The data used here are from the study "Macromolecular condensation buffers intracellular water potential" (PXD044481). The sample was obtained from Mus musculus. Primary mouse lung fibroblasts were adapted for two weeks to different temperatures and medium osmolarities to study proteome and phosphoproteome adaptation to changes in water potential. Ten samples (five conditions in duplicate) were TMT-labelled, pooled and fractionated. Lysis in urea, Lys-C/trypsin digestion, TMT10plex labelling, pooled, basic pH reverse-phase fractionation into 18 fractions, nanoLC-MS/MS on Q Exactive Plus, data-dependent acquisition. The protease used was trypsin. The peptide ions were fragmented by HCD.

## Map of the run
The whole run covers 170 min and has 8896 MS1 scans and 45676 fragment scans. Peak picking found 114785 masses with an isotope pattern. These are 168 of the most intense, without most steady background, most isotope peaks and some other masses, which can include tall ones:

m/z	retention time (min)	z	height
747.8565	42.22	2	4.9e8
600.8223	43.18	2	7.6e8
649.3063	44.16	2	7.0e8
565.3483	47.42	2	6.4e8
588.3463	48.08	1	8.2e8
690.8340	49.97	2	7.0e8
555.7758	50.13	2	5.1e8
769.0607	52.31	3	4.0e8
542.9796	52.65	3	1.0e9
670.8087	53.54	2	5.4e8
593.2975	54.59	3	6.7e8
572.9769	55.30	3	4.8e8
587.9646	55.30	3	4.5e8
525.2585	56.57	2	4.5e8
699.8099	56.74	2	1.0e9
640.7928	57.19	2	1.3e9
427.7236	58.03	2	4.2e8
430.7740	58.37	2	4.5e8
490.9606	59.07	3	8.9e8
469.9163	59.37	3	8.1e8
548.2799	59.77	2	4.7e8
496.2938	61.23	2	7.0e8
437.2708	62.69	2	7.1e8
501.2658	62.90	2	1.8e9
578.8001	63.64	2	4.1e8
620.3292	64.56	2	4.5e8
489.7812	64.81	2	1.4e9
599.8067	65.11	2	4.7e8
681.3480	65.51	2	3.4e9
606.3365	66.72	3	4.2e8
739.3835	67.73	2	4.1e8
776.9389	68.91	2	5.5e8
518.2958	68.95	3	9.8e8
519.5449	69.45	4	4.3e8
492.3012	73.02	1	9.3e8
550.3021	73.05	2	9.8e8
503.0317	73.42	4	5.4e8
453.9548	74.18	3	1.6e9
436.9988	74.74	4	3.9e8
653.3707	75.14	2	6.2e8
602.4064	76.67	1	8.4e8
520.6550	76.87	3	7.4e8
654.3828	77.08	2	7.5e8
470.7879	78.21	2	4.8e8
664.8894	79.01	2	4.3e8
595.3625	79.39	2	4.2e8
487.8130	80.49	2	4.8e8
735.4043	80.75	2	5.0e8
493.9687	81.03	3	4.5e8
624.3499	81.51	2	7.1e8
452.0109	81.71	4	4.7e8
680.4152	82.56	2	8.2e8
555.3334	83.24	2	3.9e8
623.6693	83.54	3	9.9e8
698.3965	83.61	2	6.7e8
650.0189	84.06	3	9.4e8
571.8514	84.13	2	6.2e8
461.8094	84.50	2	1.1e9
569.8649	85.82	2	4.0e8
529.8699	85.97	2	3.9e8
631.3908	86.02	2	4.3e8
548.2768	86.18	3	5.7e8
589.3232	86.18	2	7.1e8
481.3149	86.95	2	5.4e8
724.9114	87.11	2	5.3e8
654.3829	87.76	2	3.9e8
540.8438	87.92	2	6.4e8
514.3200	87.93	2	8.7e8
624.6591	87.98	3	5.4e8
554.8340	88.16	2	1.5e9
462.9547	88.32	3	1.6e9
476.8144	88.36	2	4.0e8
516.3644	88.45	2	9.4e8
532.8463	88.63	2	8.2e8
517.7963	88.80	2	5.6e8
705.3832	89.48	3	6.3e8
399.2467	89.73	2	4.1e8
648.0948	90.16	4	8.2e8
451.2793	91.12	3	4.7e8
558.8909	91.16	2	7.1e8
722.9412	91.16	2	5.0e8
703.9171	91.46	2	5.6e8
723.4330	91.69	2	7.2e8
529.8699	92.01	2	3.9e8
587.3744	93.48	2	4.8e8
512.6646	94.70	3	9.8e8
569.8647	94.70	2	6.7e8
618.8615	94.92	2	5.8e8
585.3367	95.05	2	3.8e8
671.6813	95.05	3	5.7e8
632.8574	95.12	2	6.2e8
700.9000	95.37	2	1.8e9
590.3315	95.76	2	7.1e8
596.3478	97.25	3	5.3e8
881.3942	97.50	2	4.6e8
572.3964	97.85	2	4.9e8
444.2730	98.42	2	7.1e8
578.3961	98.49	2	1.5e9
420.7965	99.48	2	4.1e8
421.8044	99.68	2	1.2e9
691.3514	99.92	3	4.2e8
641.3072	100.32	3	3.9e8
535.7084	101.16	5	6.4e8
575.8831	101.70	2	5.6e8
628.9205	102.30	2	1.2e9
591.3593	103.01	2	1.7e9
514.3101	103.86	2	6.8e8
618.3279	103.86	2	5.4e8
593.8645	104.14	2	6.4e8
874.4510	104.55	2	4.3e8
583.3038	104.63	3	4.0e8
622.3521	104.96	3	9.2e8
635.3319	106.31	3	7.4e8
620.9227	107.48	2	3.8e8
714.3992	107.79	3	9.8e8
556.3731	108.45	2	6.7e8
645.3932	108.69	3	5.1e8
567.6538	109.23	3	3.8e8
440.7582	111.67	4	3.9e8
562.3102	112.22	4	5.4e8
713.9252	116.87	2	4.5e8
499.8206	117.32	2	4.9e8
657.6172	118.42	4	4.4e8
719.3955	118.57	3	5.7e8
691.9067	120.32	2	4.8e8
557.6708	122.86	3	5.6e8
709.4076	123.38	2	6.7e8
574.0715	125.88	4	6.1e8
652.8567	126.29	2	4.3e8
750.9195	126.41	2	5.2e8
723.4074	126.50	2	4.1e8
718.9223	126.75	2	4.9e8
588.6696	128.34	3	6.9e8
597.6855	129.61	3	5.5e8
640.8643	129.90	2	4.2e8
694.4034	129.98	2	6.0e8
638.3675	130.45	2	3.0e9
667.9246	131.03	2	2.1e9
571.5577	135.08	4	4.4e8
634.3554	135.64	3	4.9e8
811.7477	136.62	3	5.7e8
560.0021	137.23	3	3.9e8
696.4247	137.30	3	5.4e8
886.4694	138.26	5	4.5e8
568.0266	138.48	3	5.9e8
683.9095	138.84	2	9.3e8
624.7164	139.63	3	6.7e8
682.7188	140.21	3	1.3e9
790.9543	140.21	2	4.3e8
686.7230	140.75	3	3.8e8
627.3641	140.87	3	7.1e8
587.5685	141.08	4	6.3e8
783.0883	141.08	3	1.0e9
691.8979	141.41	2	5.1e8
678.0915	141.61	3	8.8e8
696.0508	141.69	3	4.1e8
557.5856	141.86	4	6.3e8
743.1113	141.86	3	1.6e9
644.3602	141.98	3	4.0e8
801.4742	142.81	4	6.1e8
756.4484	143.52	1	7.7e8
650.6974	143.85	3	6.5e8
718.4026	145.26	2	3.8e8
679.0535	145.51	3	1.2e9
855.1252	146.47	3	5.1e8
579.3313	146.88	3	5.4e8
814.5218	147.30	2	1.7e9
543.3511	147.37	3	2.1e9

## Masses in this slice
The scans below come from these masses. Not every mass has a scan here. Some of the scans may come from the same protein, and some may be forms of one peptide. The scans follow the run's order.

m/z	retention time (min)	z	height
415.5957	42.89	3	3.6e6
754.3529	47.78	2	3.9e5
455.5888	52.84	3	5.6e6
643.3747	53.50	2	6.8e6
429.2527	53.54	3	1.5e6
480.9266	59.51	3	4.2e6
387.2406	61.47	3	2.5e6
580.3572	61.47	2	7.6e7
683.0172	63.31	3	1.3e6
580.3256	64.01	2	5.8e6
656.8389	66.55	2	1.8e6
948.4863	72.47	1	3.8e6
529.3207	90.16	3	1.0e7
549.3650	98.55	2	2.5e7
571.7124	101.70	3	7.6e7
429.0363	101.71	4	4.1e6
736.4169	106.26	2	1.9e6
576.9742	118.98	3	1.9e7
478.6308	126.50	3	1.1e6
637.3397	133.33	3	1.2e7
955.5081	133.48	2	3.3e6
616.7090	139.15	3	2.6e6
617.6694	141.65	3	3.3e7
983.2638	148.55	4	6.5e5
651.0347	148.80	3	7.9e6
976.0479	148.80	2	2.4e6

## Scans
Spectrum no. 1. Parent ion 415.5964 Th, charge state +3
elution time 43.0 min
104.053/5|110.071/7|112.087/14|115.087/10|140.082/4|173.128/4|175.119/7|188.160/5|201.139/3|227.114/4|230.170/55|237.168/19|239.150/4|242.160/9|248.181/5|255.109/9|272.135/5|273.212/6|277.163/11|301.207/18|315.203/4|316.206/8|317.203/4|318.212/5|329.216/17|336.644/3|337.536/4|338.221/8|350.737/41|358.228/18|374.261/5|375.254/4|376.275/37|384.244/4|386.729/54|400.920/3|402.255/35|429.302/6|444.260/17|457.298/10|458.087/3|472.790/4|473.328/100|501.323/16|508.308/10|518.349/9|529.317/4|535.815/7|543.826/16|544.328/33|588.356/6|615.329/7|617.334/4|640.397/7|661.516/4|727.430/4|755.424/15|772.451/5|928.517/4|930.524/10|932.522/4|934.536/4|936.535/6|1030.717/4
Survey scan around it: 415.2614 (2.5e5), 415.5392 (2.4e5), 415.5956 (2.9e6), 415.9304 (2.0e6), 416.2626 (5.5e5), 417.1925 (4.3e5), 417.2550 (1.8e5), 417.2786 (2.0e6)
Marked peaks: immonium R-NH3 112.087 | tag ion 230.170 | y2^2+ 237.168 | internal RD 272.135 | a1 273.212 | b1 301.207 | b4^2+ 329.216 | a2 374.261 | y1 376.275 | b2-H2O 384.244 | b5^2+ 386.729 | b2 402.255 | y6^2+ 472.790 | y2 473.328 | b3 501.323 | y3 588.356 | b4-NH3 640.397 | y4-NH3 727.430 | b5-NH3 755.424 | b5 772.451
ID: [+229.1629]-ATVRDPK[+229.1629]
Estimated confidence: 0.99

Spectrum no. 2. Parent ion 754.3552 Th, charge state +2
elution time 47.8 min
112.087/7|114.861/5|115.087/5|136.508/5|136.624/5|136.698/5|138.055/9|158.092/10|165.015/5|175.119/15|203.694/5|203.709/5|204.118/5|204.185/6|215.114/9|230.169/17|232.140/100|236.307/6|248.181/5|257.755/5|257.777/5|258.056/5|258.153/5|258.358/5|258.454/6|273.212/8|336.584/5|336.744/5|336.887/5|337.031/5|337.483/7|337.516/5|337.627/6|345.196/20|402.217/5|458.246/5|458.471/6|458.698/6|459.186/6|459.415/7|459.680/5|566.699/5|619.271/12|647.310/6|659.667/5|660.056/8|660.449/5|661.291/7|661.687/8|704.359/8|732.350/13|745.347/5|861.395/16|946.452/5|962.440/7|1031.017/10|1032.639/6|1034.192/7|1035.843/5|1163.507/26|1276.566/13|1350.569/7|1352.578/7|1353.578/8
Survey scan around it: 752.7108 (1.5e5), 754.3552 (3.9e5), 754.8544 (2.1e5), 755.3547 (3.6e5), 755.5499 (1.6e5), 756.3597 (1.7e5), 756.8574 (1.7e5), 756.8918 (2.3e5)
Marked peaks: immonium R-NH3 112.087 | y1-NH3 158.092 | y1 175.119 | y2-NH3 215.114 | tag ion 230.169 | y2 232.140 | b1 345.196 | b2 402.217 | b4 619.271 | y7 647.310 | a5 704.359 | b5 732.350 | parent-H2O^2+ 745.347 | b6 861.395 | y10 946.452 | b7 962.440 | y12 1163.507 | b11 1276.566
ID: [+229.1629]-DGC[+57.0215]GLETAAGN[+0.9840]GR
Estimated confidence: 0.99

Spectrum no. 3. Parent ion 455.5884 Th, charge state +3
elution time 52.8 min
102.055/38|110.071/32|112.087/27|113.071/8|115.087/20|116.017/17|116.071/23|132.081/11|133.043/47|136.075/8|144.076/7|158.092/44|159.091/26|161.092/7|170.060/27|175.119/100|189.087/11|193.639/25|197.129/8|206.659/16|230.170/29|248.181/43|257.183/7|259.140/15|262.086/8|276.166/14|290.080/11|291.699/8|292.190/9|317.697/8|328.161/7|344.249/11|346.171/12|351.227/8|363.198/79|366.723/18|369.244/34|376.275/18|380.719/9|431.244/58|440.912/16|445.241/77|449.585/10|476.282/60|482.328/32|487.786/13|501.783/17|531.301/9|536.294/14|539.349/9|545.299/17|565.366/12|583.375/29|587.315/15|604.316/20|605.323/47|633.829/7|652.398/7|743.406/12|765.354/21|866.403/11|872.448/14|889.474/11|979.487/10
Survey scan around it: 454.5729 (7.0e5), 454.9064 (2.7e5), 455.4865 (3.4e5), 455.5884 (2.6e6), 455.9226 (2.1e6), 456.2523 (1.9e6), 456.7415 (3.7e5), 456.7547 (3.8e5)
Marked peaks: immonium E 102.055 | immonium R-NH3 112.087 | immonium C(cam) 133.043 | y1-NH3 158.092 | internal ST-CO 161.092 | y1 175.119 | internal ST 189.087 | b1^2+ 193.639 | tag ion 230.170 | y2-NH3 259.140 | internal TC[+57.0215] 262.086 | y2 276.166 | internal C[+57.0215]E 290.080 | b3-H2O^2+ 291.699 | b3-NH3^2+ 292.190 | y3-NH3 346.171 | y3 363.198 | b4^2+ 380.719 | b5^2+ 445.241 | parent-H2O^3+ 449.585 | y4 476.282 | b2-NH3 482.328 | b6^2+ 501.783 | b7-H2O^2+ 536.294 | b7^2+ 545.299 | b3-NH3 583.375 | y5-H2O 587.315 | y5 605.323 | b4-NH3 743.406 | y6 765.354 | y7 866.403 | b5-NH3 872.448 | b5 889.474 | y8 979.487
ID: [+229.1629]-RLTC[+57.0215]EISTR
Estimated confidence: 0.99

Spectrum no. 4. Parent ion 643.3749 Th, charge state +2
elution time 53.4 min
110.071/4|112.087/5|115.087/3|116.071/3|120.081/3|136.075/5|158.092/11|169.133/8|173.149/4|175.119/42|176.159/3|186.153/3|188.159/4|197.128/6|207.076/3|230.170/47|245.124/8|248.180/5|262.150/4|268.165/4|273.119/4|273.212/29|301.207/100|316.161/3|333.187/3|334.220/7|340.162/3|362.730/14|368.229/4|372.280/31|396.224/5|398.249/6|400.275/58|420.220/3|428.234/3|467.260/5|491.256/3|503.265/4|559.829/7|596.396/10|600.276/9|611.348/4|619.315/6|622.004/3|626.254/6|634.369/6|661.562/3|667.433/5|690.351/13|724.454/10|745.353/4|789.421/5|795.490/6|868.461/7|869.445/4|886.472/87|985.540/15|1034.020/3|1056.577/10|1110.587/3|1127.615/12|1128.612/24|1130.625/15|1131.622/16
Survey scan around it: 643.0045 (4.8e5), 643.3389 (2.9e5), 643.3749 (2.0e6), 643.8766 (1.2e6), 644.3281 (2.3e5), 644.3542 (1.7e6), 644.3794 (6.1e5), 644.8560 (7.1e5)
Marked peaks: immonium R-NH3 112.087 | y1-NH3 158.092 | internal VP-CO 169.133 | y1 175.119 | internal VP 197.128 | tag ion 230.170 | y2-NH3 245.124 | y2 262.150 | internal PVA 268.165 | a1 273.212 | b1 301.207 | y3-NH3 316.161 | y3 333.187 | a2 372.280 | internal PVAGA 396.224 | b2 400.275 | y4 420.220 | internal PVAGAA 467.260 | y5 491.256 | b4 596.396 | y7 619.315 | parent-H2O^2+ 634.369 | b5 667.433 | y8 690.351 | b6 724.454 | y9 789.421 | b7 795.490 | y10-H2O 868.461 | y10-NH3 869.445 | y10 886.472 | y11 985.540
ID: [+229.1629]-AVPVAGAASASR
Estimated confidence: 0.99

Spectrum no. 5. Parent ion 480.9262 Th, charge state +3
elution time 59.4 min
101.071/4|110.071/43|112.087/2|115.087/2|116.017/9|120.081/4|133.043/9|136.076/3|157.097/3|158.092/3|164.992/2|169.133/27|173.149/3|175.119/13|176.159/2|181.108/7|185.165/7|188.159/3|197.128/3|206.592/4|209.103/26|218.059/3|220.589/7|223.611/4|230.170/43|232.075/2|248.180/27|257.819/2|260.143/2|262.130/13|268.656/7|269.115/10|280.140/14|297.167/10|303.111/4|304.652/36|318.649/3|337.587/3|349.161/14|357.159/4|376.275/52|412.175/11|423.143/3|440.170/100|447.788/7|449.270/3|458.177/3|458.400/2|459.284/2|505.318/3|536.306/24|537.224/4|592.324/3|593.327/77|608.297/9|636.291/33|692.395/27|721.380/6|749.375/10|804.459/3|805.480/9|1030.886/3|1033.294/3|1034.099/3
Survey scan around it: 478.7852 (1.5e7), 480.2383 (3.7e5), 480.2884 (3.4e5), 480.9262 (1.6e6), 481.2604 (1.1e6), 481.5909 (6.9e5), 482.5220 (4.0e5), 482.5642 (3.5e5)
Marked peaks: immonium H 110.071 | immonium C(cam) 133.043 | internal VG 157.097 | internal PV-CO 169.133 | a2 181.108 | internal PV 197.128 | b2 209.103 | internal GC[+57.0215] 218.059 | b4^2+ 220.589 | tag ion 230.170 | internal AC[+57.0215] 232.075 | y2-NH3^2+ 260.143 | b3-H2O 262.130 | y2^2+ 268.656 | b5^2+ 269.115 | b3 280.140 | y3^2+ 297.167 | internal AAC[+57.0215] 303.111 | b6^2+ 318.649 | internal C[+57.0215]PV 357.159 | y1 376.275 | a4 412.175 | b4 440.170 | y2 536.306 | b5 537.224 | y3 593.327 | a6 608.297 | b6 636.291 | y4 692.395 | a7 721.380 | b7 749.375 | y5 805.480
ID: HAAC[+57.0215]PVLVGC[+57.0215]K[+229.1629]
Estimated confidence: 0.99

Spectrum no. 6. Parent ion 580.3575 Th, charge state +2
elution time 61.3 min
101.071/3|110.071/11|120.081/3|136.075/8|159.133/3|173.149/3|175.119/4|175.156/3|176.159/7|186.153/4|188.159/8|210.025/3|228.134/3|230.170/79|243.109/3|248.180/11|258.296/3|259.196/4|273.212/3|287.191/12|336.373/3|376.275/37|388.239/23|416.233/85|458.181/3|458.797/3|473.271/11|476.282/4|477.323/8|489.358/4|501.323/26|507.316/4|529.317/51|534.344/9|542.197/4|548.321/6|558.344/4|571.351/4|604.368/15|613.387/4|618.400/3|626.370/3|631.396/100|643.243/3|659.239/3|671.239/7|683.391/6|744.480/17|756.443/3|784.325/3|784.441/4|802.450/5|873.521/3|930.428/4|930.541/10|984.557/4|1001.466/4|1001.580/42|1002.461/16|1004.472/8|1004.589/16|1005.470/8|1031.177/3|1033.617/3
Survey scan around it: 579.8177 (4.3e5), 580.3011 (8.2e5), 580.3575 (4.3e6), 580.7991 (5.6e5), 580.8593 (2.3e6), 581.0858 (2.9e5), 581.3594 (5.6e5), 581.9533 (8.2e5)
Marked peaks: tag ion 230.170 | a1 259.196 | b1 287.191 | y1 376.275 | a2 388.239 | b2 416.233 | y2 477.323 | a3 501.323 | b3 529.317 | y3 534.344 | parent-H2O^2+ 571.351 | y4-H2O 613.387 | b4 626.370 | y4 631.396 | b5 683.391 | y5 744.480 | a6 756.443 | b6 784.441 | y6 873.521
ID: [+229.1629]-GELPGTK[+229.1629]
Estimated confidence: 0.99

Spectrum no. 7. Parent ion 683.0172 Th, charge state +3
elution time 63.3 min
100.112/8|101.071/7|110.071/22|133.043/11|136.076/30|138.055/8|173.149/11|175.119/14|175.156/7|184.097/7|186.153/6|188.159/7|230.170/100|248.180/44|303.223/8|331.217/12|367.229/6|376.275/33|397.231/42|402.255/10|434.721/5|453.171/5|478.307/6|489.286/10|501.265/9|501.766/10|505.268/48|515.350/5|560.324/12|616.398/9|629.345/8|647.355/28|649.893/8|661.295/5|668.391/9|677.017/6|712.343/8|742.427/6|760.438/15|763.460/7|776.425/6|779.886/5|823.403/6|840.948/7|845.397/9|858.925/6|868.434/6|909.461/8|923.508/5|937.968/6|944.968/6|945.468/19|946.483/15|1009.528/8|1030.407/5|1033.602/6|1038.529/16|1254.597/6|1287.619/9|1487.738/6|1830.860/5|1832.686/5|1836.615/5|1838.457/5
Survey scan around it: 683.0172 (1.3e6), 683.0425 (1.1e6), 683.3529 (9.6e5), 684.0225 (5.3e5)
Marked peaks: immonium C(cam) 133.043 | immonium Y 136.076 | tag ion 230.170 | a1 303.223 | b1 331.217 | y1 376.275 | y4^2+ 397.231 | b2 402.255 | b3 489.286 | y6^2+ 505.268 | y2-NH3 515.350 | b4 560.324 | y3-NH3 616.398 | b5-H2O 629.345 | b5 647.355 | parent-H2O^3+ 677.017 | b6-H2O 742.427 | b6 760.438 | y4-NH3 776.425 | y11^2+ 779.886 | y12^2+ 823.403 | y13^2+ 858.925 | b7 923.508 | y6 1009.528 | b8 1038.529 | b10 1254.597 | y8 1287.619 | y10 1487.738
ID: [+229.1629]-TASASLYDTDC[+57.0215]TRK[+229.1629]
Estimated confidence: 0.90

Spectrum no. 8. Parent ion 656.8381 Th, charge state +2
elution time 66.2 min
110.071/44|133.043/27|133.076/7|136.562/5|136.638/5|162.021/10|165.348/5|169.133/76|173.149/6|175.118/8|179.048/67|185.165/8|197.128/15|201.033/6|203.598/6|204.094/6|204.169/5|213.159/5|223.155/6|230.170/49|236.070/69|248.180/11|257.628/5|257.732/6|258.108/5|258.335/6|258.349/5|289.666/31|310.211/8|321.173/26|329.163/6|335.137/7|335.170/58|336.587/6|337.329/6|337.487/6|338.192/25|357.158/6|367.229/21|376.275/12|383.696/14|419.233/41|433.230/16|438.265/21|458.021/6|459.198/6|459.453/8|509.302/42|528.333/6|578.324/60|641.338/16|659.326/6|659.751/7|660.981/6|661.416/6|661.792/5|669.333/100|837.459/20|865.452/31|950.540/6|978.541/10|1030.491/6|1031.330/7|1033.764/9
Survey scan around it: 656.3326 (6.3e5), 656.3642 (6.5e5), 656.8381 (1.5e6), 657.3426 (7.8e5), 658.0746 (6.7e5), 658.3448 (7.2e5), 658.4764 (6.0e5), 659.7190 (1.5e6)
Marked peaks: immonium H 110.071 | immonium C(cam) 133.043 | y1 179.048 | tag ion 230.170 | y2 236.070 | internal PVL 310.211 | y3 335.137 | internal C[+57.0215]PV 357.158 | b1 367.229 | b5^2+ 383.696 | b6^2+ 433.230 | b2 438.265 | b3 509.302 | a4 641.338 | b4 669.333 | a6 837.459 | b6 865.452 | a7 950.540 | b7 978.541
ID: [+229.1629]-HAAC[+57.0215]PVLVGC[+57.0215]
Estimated confidence: 0.99

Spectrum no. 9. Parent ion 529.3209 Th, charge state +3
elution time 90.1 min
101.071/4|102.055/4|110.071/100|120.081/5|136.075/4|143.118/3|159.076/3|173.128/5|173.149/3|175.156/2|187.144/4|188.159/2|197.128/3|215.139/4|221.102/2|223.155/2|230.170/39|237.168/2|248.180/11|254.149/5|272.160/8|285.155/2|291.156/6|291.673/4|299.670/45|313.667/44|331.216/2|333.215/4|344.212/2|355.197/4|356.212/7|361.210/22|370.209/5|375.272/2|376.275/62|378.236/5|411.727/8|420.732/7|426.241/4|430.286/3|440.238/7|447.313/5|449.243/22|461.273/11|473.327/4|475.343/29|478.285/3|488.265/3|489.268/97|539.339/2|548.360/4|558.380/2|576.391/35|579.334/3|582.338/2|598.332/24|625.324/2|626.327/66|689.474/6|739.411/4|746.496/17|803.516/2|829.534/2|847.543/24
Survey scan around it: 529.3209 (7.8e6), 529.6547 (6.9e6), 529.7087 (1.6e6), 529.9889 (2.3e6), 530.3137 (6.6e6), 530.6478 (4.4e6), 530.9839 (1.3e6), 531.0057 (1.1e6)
Marked peaks: immonium Q 101.071 | immonium H 110.071 | internal TG 159.076 | internal IT-CO 187.144 | internal IT-H2O 197.128 | internal IT 215.139 | tag ion 230.170 | internal ITG-H2O 254.149 | internal ITG 272.160 | b3^2+ 313.667 | a1 333.215 | b1 361.210 | b4^2+ 370.209 | y1 376.275 | b5-H2O^2+ 411.727 | b5^2+ 420.732 | b6-H2O^2+ 440.238 | b6^2+ 449.243 | a2 461.273 | y2 475.343 | b2 489.268 | y3-H2O 558.380 | y3 576.391 | a3 598.332 | b3 626.327 | y4 689.474 | b4 739.411 | y5 746.496 | y6-H2O 829.534 | y6 847.543
ID: [+229.1629]-MQHITGLTVK[+229.1629]
Estimated confidence: 0.99

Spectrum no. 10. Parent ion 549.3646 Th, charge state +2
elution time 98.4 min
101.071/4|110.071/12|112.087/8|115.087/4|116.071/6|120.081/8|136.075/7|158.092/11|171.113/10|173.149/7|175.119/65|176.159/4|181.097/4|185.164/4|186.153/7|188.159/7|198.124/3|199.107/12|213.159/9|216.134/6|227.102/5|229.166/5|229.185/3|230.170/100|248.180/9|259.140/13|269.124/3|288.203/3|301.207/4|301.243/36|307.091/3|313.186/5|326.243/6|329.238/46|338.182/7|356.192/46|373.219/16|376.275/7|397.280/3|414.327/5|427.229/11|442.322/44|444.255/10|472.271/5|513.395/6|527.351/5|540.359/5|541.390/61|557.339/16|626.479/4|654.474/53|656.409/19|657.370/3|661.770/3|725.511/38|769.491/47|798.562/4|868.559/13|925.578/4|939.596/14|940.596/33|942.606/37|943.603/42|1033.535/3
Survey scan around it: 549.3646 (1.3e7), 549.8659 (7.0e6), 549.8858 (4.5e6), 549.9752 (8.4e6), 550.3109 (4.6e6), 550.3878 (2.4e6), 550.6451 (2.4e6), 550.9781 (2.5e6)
Marked peaks: immonium R-NH3 112.087 | y1-NH3 158.092 | internal PT-CO 171.113 | y1 175.119 | internal PT-H2O 181.097 | internal LV-CO 185.164 | internal PT 199.107 | internal LV 213.159 | tag ion 230.170 | y2-NH3 259.140 | a1 301.243 | internal LVL 326.243 | b1 329.238 | y3-NH3 356.192 | y3 373.219 | internal LVLA 397.280 | a2 414.327 | y4-NH3 427.229 | b2 442.322 | y4 444.255 | a3 513.395 | parent-H2O^2+ 540.359 | b3 541.390 | y5 557.339 | a4 626.479 | b4 654.474 | y6 656.409 | b5 725.511 | y7 769.491
ID: [+229.1629]-VLVLAPTR
Estimated confidence: 0.99

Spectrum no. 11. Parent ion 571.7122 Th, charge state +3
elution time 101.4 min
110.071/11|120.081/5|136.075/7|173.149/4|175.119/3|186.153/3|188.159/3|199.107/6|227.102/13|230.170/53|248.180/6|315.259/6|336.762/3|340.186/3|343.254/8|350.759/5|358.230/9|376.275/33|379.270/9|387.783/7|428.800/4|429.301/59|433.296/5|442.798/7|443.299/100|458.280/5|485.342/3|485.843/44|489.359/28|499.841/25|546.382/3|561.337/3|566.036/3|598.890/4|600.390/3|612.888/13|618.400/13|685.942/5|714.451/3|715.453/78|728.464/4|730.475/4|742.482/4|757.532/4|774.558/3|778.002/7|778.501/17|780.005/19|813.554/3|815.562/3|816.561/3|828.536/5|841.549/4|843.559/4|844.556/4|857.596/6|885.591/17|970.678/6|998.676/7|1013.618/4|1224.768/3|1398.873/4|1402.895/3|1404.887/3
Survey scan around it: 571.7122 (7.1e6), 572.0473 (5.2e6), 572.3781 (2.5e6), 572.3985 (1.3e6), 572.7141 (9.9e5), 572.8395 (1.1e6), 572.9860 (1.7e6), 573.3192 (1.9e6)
Marked peaks: internal PE-CO 199.107 | internal PE 227.102 | tag ion 230.170 | a1 315.259 | internal IPE 340.186 | b1 343.254 | b2^2+ 350.759 | y4^2+ 358.230 | y1 376.275 | b3^2+ 379.270 | b4^2+ 443.299 | y2 489.359 | b5^2+ 499.841 | parent-NH3^3+ 566.036 | y3-H2O 600.390 | b7^2+ 612.888 | y3 618.400 | y8^2+ 685.942 | y4 715.453 | b3 757.532 | y5 828.536 | a4 857.596 | b4 885.591 | a5 970.678 | b5 998.676 | y7 1013.618 | b7 1224.768
ID: [+229.1629]-LK[+229.1629]GQIPEIK[+229.1629]
Estimated confidence: 0.99

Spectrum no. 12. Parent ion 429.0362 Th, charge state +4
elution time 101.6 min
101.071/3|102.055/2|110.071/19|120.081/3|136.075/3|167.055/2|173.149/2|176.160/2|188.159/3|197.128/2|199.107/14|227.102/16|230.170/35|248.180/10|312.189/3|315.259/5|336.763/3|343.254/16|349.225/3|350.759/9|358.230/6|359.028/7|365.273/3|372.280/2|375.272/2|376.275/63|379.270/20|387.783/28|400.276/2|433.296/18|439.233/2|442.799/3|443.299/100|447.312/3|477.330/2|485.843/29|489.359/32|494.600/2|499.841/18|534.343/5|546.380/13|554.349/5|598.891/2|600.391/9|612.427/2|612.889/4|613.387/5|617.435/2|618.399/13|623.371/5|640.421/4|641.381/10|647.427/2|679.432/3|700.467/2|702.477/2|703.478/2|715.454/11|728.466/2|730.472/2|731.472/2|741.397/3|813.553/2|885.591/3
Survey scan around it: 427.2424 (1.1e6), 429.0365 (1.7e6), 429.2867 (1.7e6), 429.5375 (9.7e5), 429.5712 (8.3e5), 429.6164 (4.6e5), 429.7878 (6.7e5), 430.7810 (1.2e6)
Same neutral mass as scan 11, at another charge and at about the same time. Recurring here: scan 11's b4^2+, b5^2+, b7^2+, y1, y2, y3, y4 and y4^2+.
Marked peaks: immonium Q 101.071 | immonium E 102.055 | internal PE-CO 199.107 | internal PE 227.102 | tag ion 230.170 | a1 315.259 | b1 343.254 | y4-H2O^2+ 349.225 | b2^2+ 350.759 | y4^2+ 358.230 | y1 376.275 | b3^2+ 379.270 | b4^2+ 443.299 | y2 489.359 | b5^2+ 499.841 | y3-H2O 600.391 | b7^2+ 612.889 | b7^2+ isotope 613.387 | y3 618.399 | y4 715.454 | b4 885.591
ID: [+229.1629]-LK[+229.1629]GQIPEIK[+229.1629]
Estimated confidence: 0.99

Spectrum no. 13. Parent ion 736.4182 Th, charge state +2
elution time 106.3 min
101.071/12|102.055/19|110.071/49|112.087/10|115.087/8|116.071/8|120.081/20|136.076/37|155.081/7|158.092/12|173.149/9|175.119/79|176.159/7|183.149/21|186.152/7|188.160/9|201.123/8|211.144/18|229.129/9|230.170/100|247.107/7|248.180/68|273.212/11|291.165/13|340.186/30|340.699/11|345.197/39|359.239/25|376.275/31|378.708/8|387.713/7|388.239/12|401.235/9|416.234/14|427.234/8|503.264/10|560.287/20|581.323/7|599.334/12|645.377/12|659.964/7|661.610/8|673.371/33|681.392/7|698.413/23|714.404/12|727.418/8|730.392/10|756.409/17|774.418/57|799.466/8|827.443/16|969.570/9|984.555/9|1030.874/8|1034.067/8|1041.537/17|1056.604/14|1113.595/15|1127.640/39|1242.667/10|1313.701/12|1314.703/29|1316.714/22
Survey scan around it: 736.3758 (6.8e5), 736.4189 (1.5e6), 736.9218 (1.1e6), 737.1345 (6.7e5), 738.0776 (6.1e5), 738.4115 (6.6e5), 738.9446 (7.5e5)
Marked peaks: immonium E 102.055 | immonium R-NH3 112.087 | y1-NH3 158.092 | y1 175.119 | y2-NH3 229.129 | tag ion 230.170 | internal PLE 340.186 | b1 345.197 | y3 359.239 | a2 388.239 | b2 416.234 | b3 503.264 | b4 560.287 | a5 645.377 | b5 673.371 | y6-NH3 681.392 | y6 698.413 | parent-H2O^2+ 727.418 | b6-H2O 756.409 | b6 774.418 | y7 799.466 | y9 969.570 | b8 984.555 | y10 1056.604 | b9 1113.595 | y11 1127.640
ID: [+229.1629]-DASGLTPLELAR
Estimated confidence: 0.99

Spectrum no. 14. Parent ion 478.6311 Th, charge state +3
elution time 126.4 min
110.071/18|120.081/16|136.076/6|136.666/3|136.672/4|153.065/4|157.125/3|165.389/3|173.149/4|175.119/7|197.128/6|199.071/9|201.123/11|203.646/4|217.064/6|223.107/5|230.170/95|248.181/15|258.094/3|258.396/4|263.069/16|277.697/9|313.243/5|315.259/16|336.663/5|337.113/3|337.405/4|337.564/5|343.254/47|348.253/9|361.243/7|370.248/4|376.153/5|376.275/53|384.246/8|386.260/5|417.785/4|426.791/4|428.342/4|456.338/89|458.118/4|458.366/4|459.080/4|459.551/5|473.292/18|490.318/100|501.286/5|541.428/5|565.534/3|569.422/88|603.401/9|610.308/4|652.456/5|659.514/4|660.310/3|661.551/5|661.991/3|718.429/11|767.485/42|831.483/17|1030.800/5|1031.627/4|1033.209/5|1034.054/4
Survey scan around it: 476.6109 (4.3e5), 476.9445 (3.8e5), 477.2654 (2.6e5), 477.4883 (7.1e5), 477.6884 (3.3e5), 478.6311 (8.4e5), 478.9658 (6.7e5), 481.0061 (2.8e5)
Marked peaks: tag ion 230.170 | internal M[+15.9949]D 263.069 | a1 315.259 | b1 343.254 | internal LM[+15.9949]D 376.153 | y1 376.275 | a2 428.342 | b2 456.338 | y2-NH3 473.292 | y2 490.318 | a3 541.428 | b3 569.422 | y3 603.401 | b4-CH4SO 652.456 | y4 718.429 | b5-CH4SO 767.485 | b5 831.483
ID: [+229.1629]-ILLM[+15.9949]DLNK[+229.1629]
Estimated confidence: 0.99

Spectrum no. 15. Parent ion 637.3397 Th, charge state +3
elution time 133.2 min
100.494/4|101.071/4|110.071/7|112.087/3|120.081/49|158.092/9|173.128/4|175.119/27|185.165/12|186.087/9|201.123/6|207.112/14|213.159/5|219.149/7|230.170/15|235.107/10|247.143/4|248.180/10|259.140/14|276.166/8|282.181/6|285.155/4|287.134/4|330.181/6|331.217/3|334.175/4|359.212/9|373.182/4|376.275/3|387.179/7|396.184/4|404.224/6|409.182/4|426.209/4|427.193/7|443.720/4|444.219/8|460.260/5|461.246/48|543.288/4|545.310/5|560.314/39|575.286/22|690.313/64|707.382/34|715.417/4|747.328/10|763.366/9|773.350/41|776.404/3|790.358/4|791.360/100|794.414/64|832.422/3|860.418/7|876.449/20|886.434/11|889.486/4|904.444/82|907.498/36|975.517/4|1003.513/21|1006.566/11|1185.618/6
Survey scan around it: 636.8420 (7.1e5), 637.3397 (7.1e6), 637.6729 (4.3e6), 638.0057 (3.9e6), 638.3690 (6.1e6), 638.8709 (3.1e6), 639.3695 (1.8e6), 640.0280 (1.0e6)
Marked peaks: immonium Q 101.071 | immonium R-NH3 112.087 | immonium F 120.081 | y1-NH3 158.092 | internal LS-CO 173.128 | y1 175.119 | internal LV-CO 185.165 | internal GQ 186.087 | internal LS 201.123 | internal SF-CO 207.112 | internal LV 213.159 | internal FV-CO 219.149 | tag ion 230.170 | internal SF 235.107 | internal FV 247.143 | y2-NH3 259.140 | y2 276.166 | internal VGQ 285.155 | internal GQT 287.134 | a1 331.217 | internal SFV 334.175 | b1 359.212 | y3 404.224 | y4-NH3 444.219 | b2 460.260 | y4 461.246 | y5-NH3 543.288 | y5 560.314 | b3 575.286 | b4 690.313 | y6 707.382 | a5 763.366 | b5-H2O 773.350 | y14^2+ 776.404 | b5 791.360 | y7 794.414 | a6 876.449 | b6-H2O 886.434 | y8-H2O 889.486 | b6 904.444 | y8 907.498 | a7 975.517 | b7 1003.513 | y9 1006.566 | b9-H2O 1185.618
ID: [+229.1629]-ETDDTLVLSFVGQTR
Estimated confidence: 0.99

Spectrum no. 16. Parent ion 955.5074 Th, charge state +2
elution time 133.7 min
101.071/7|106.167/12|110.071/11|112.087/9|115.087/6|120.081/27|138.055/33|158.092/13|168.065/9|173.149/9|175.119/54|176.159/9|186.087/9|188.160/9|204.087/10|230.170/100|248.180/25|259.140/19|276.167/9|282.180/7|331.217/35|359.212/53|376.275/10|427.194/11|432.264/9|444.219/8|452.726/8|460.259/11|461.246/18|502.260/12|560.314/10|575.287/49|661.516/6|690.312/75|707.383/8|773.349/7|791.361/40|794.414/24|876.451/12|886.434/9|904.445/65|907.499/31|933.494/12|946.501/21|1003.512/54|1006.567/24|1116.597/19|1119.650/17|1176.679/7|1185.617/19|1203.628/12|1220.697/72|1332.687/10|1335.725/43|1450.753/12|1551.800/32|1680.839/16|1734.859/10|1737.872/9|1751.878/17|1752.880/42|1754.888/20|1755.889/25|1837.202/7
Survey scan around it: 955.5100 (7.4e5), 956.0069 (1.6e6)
Same neutral mass as scan 15, at another charge. Shared peaks include scan 15's y1, y2, y4, y5, y6, y7, y8 and y9.
Marked peaks: immonium Q 101.071 | immonium R-NH3 112.087 | immonium F 120.081 | y1-NH3 158.092 | y1 175.119 | internal GQ 186.087 | tag ion 230.170 | y2-NH3 259.140 | y2 276.167 | a1 331.217 | b1 359.212 | a2 432.264 | y4-NH3 444.219 | b2 460.259 | y4 461.246 | y5 560.314 | b3 575.287 | b4 690.312 | y6 707.383 | b5-H2O 773.349 | b5 791.361 | y7 794.414 | a6 876.451 | b6-H2O 886.434 | b6 904.445 | y8 907.499 | parent-H2O^2+ 946.501 | b7 1003.512 | y9 1006.567 | b8 1116.597 | y10 1119.650 | b9-H2O 1185.617 | b9 1203.628 | y11 1220.697 | b10-H2O 1332.687 | y12 1335.725 | y13 1450.753 | y14 1551.800
ID: [+229.1629]-ETDDTLVLSFVGQTR
Estimated confidence: 0.99

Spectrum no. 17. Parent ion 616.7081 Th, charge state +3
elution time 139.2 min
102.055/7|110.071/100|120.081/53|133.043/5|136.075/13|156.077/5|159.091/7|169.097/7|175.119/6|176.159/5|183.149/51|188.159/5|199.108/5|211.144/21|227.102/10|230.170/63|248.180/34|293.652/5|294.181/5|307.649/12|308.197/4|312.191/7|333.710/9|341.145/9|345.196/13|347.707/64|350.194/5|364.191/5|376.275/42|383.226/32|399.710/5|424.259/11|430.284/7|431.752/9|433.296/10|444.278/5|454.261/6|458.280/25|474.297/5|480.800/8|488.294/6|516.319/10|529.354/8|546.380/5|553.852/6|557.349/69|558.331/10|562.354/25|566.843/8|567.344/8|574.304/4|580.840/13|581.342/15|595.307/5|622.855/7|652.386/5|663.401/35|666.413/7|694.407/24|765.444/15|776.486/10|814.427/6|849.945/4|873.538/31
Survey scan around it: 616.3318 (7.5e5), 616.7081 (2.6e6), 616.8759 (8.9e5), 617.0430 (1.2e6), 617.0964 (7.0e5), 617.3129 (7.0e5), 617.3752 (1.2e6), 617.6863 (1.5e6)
Marked peaks: immonium H 110.071 | immonium W 159.091 | internal AP 169.097 | internal PL-CO 183.149 | internal PL 211.144 | tag ion 230.170 | internal PLT-H2O 294.181 | internal PLP 308.197 | internal PLT 312.191 | b1 345.196 | b4^2+ 347.707 | y1 376.275 | b5^2+ 383.226 | a2 430.284 | b6^2+ 431.752 | b2 458.280 | b7^2+ 488.294 | a3 529.354 | b3 557.349 | y2 562.354 | y3 663.401 | a4 666.413 | b4 694.407 | b5 765.444 | y4 776.486 | y5 873.538
ID: [+229.1629]-DLVHAPLPLTWK[+229.1629]
Estimated confidence: 0.99

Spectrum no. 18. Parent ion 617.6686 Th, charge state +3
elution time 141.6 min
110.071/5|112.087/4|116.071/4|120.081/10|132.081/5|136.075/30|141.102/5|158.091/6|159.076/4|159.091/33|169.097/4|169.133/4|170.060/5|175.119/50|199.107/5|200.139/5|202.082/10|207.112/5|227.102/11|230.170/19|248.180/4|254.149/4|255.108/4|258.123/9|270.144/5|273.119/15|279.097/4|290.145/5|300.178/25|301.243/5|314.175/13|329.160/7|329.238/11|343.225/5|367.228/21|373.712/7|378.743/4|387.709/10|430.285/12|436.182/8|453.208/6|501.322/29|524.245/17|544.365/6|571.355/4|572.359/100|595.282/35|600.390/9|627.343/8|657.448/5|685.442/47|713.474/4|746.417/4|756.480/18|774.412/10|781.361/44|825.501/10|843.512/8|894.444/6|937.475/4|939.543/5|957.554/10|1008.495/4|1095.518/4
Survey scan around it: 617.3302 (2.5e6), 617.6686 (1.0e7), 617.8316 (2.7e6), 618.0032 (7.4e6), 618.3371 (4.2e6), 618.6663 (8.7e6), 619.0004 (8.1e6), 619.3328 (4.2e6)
Marked peaks: immonium R-NH3 112.087 | immonium Y 136.075 | y1-NH3 158.091 | internal AS 159.076 | immonium W 159.091 | y1 175.119 | internal SN 202.082 | tag ion 230.170 | internal WA 258.123 | y2-NH3 273.119 | internal YD 279.097 | y2 290.145 | a1 301.243 | internal WAA 329.160 | b1 329.238 | b2 430.285 | y3-NH3 436.182 | y3 453.208 | b3 501.322 | y4 524.245 | a4 544.365 | b4 572.359 | y5 595.282 | a5 657.448 | b5 685.442 | b6 756.480 | y6 781.361 | b7-H2O 825.501 | b7 843.512 | y7 894.444 | b8-H2O 939.543 | b8 957.554 | y8 1008.495 | y9 1095.518
ID: [+229.1629]-VTAAIASNIWAAYDR
Estimated confidence: 0.99

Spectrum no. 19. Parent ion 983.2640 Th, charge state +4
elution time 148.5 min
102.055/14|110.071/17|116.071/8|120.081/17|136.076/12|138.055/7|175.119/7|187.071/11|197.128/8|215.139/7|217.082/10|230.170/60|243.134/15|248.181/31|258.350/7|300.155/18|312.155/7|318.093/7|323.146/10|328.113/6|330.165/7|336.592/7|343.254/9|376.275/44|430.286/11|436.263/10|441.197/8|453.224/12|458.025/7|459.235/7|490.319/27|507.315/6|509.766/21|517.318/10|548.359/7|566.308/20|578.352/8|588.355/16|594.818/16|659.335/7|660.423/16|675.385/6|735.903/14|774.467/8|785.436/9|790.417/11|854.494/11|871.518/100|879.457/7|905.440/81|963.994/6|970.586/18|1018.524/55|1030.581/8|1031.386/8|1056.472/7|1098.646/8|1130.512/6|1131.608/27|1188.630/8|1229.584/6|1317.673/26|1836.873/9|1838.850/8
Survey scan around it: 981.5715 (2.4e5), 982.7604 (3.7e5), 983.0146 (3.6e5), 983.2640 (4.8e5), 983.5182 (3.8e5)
Marked peaks: immonium E 102.055 | immonium H 110.071 | immonium F 120.081 | internal GE 187.071 | internal VP 197.128 | internal EI-CO 215.139 | internal ES 217.082 | tag ion 230.170 | internal EI 243.134 | internal LGE 300.155 | internal IES-H2O 312.155 | internal SDD 318.093 | internal GHQ 323.146 | internal IES 330.165 | y1 376.275 | b2 430.286 | y6^2+ 436.263 | y2 490.319 | b3 517.318 | b4 588.355 | y4 660.423 | b5 675.385 | y5 774.467 | b6 790.417 | y6-NH3 854.494 | y6 871.518 | b7 905.440 | y16^2+ 963.994 | y7 970.586 | b8 1018.524 | y8 1098.646 | b9 1131.608 | b10 1188.630 | b11 1317.673
ID: [+229.1629]-TVSASDDLLGEIESELLSAEFAEGHQVPNGLNK[+229.1629] via the M+2 peak
Estimated confidence: 0.99

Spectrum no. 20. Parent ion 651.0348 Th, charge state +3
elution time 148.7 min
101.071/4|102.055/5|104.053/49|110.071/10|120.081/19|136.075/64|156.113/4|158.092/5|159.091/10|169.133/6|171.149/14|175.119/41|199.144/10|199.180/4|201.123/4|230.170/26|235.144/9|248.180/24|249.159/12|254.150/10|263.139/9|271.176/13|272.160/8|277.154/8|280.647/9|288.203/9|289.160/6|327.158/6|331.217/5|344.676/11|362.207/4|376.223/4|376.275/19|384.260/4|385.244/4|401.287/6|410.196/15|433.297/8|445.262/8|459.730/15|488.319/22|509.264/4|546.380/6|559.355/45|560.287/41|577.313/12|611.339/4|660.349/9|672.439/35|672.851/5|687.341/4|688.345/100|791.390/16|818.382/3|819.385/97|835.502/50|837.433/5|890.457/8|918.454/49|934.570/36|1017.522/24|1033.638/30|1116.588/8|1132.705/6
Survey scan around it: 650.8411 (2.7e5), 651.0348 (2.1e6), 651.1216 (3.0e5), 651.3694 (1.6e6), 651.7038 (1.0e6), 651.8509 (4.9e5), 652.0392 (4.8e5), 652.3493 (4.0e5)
Marked peaks: immonium Q 101.071 | immonium M 104.053 | immonium Y 136.075 | y1-NH3 158.092 | internal VV-CO 171.149 | y1 175.119 | internal VV 199.144 | internal SL 201.123 | tag ion 230.170 | internal VY-CO 235.144 | internal YL-CO 249.159 | internal LAS-H2O 254.150 | internal VY 263.139 | y2-NH3 271.176 | internal LAS 272.160 | internal YL 277.154 | y2 288.203 | b1 331.217 | internal VVY 362.207 | internal VYL 376.223 | y3-NH3 384.260 | internal LASL 385.244 | y3 401.287 | b2 445.262 | y4 488.319 | y5 559.355 | b3 560.287 | a4 660.349 | y6 672.439 | b4 688.345 | a5 791.390 | b5 819.385 | y7 835.502 | a6 890.457 | b6 918.454 | y8 934.570 | b7 1017.522 | y9 1033.638 | b8 1116.588 | y10 1132.705
ID: [+229.1629]-TNDQMVVVYLASLIR
Estimated confidence: 0.99

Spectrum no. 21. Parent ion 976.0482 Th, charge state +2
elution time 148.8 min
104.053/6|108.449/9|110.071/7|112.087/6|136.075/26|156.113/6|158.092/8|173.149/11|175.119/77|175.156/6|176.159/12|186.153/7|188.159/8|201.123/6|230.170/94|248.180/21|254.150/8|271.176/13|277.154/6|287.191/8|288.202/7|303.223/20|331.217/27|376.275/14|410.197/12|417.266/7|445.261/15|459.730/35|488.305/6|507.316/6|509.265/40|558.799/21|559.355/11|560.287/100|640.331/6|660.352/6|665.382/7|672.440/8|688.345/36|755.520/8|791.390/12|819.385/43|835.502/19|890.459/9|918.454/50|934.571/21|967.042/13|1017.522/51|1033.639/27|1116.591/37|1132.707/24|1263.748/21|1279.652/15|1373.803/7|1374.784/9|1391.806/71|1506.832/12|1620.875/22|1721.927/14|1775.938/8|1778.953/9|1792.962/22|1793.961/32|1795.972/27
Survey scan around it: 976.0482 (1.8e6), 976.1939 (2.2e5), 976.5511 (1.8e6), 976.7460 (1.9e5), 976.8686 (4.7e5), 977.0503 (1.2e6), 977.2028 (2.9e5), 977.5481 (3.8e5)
The same neutral mass as scan 20, in a different charge state and at about the same time. The peaks in common include scan 20's y1, y2, y5, y6, y7, y8, y9 and y10.
Marked peaks: immonium M 104.053 | immonium R-NH3 112.087 | immonium Y 136.075 | y1-NH3 158.092 | y1 175.119 | internal SL 201.123 | tag ion 230.170 | y2-NH3 271.176 | internal YL 277.154 | y2 288.202 | a1 303.223 | b1 331.217 | a2 417.266 | b2 445.261 | y5 559.355 | b3 560.287 | a4 660.352 | y6 672.440 | b4 688.345 | a5 791.390 | b5 819.385 | y7 835.502 | a6 890.459 | b6 918.454 | y8 934.571 | parent-H2O^2+ 967.042 | b7 1017.522 | y9 1033.639 | b8 1116.591 | y10 1132.707 | y11 1263.748 | b9 1279.652 | y12-H2O 1373.803 | y12-NH3 1374.784 | y12 1391.806 | y13 1506.832 | y14 1620.875
ID: [+229.1629]-TNDQMVVVYLASLIR
Estimated confidence: 0.99

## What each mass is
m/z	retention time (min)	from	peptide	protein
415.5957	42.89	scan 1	[+229.1629]-ATVRDPK[+229.1629]	P4ha2
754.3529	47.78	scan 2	[+229.1629]-DGC[+57.0215]GLETAAGN[+0.9840]GR	Vbp1
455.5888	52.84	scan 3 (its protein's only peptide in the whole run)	[+229.1629]-RLTC[+57.0215]EISTR	Fam118b (rests on one peptide)
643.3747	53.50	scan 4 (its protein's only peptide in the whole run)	[+229.1629]-AVPVAGAASASR	Sorcs2 (rests on one peptide)
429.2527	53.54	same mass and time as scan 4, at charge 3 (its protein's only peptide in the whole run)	[+229.1629]-AVPVAGAASASR	Sorcs2 (rests on one peptide)
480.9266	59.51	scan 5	HAAC[+57.0215]PVLVGC[+57.0215]K[+229.1629]	P4ha2
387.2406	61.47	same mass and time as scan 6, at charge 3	[+229.1629]-GELPGTK[+229.1629]	P4ha2
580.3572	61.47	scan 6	[+229.1629]-GELPGTK[+229.1629]	P4ha2
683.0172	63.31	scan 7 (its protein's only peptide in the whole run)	[+229.1629]-TASASLYDTDC[+57.0215]TRK[+229.1629]	Ccdc186 (rests on one peptide)
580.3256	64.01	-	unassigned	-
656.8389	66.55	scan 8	[+229.1629]-HAAC[+57.0215]PVLVGC[+57.0215]	P4ha2
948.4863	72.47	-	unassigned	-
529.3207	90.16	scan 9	[+229.1629]-MQHITGLTVK[+229.1629]	P4ha2
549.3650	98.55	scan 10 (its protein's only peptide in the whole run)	[+229.1629]-VLVLAPTR	Ddx50 (or a close relative) (rests on one peptide)
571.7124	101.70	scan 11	[+229.1629]-LK[+229.1629]GQIPEIK[+229.1629]	Vbp1
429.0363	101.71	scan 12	[+229.1629]-LK[+229.1629]GQIPEIK[+229.1629]	Vbp1
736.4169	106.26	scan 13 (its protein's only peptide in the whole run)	[+229.1629]-DASGLTPLELAR	Cdkn2d (rests on one peptide)
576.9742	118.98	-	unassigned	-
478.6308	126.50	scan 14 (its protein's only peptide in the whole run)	[+229.1629]-ILLM[+15.9949]DLNK[+229.1629]	Pon1 (rests on one peptide)
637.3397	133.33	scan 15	[+229.1629]-ETDDTLVLSFVGQTR	Ddb1
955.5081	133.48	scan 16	[+229.1629]-ETDDTLVLSFVGQTR	Ddb1
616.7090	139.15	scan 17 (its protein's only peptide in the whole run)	[+229.1629]-DLVHAPLPLTWK[+229.1629]	Kif7 (rests on one peptide)
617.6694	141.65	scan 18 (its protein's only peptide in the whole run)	[+229.1629]-VTAAIASNIWAAYDR	Lamtor2 (rests on one peptide)
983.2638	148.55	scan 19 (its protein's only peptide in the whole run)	[+229.1629]-TVSASDDLLGEIESELLSAEFAEGHQVPNGLNK[+229.1629] via the M+2 peak	Ccdc186 (rests on one peptide)
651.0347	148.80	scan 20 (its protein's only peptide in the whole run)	[+229.1629]-TNDQMVVVYLASLIR	Psmd7 (rests on one peptide)
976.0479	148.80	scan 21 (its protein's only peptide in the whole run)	[+229.1629]-TNDQMVVVYLASLIR	Psmd7 (rests on one peptide)

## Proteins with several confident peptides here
- Scans 1, 5, 6, 8 and 9: 5 peptides of Prolyl 4-hydroxylase subunit alpha-2 (P4ha2, Q60716). These scans cover residues 155-161, 366-372, 404-413 and 503-513 of its 537 residues.
- Scans 2, 11 and 12: 2 peptides of Prefoldin subunit 3 (Vbp1, P61759). These scans cover residues 6-18 and 73-81 of its 196 residues.
- Scans 7 and 19: 2 peptides of Coiled-coil domain-containing protein 186 (Ccdc186, Q8C9S4). These scans cover residues 153-166 and 173-205 of its 917 residues.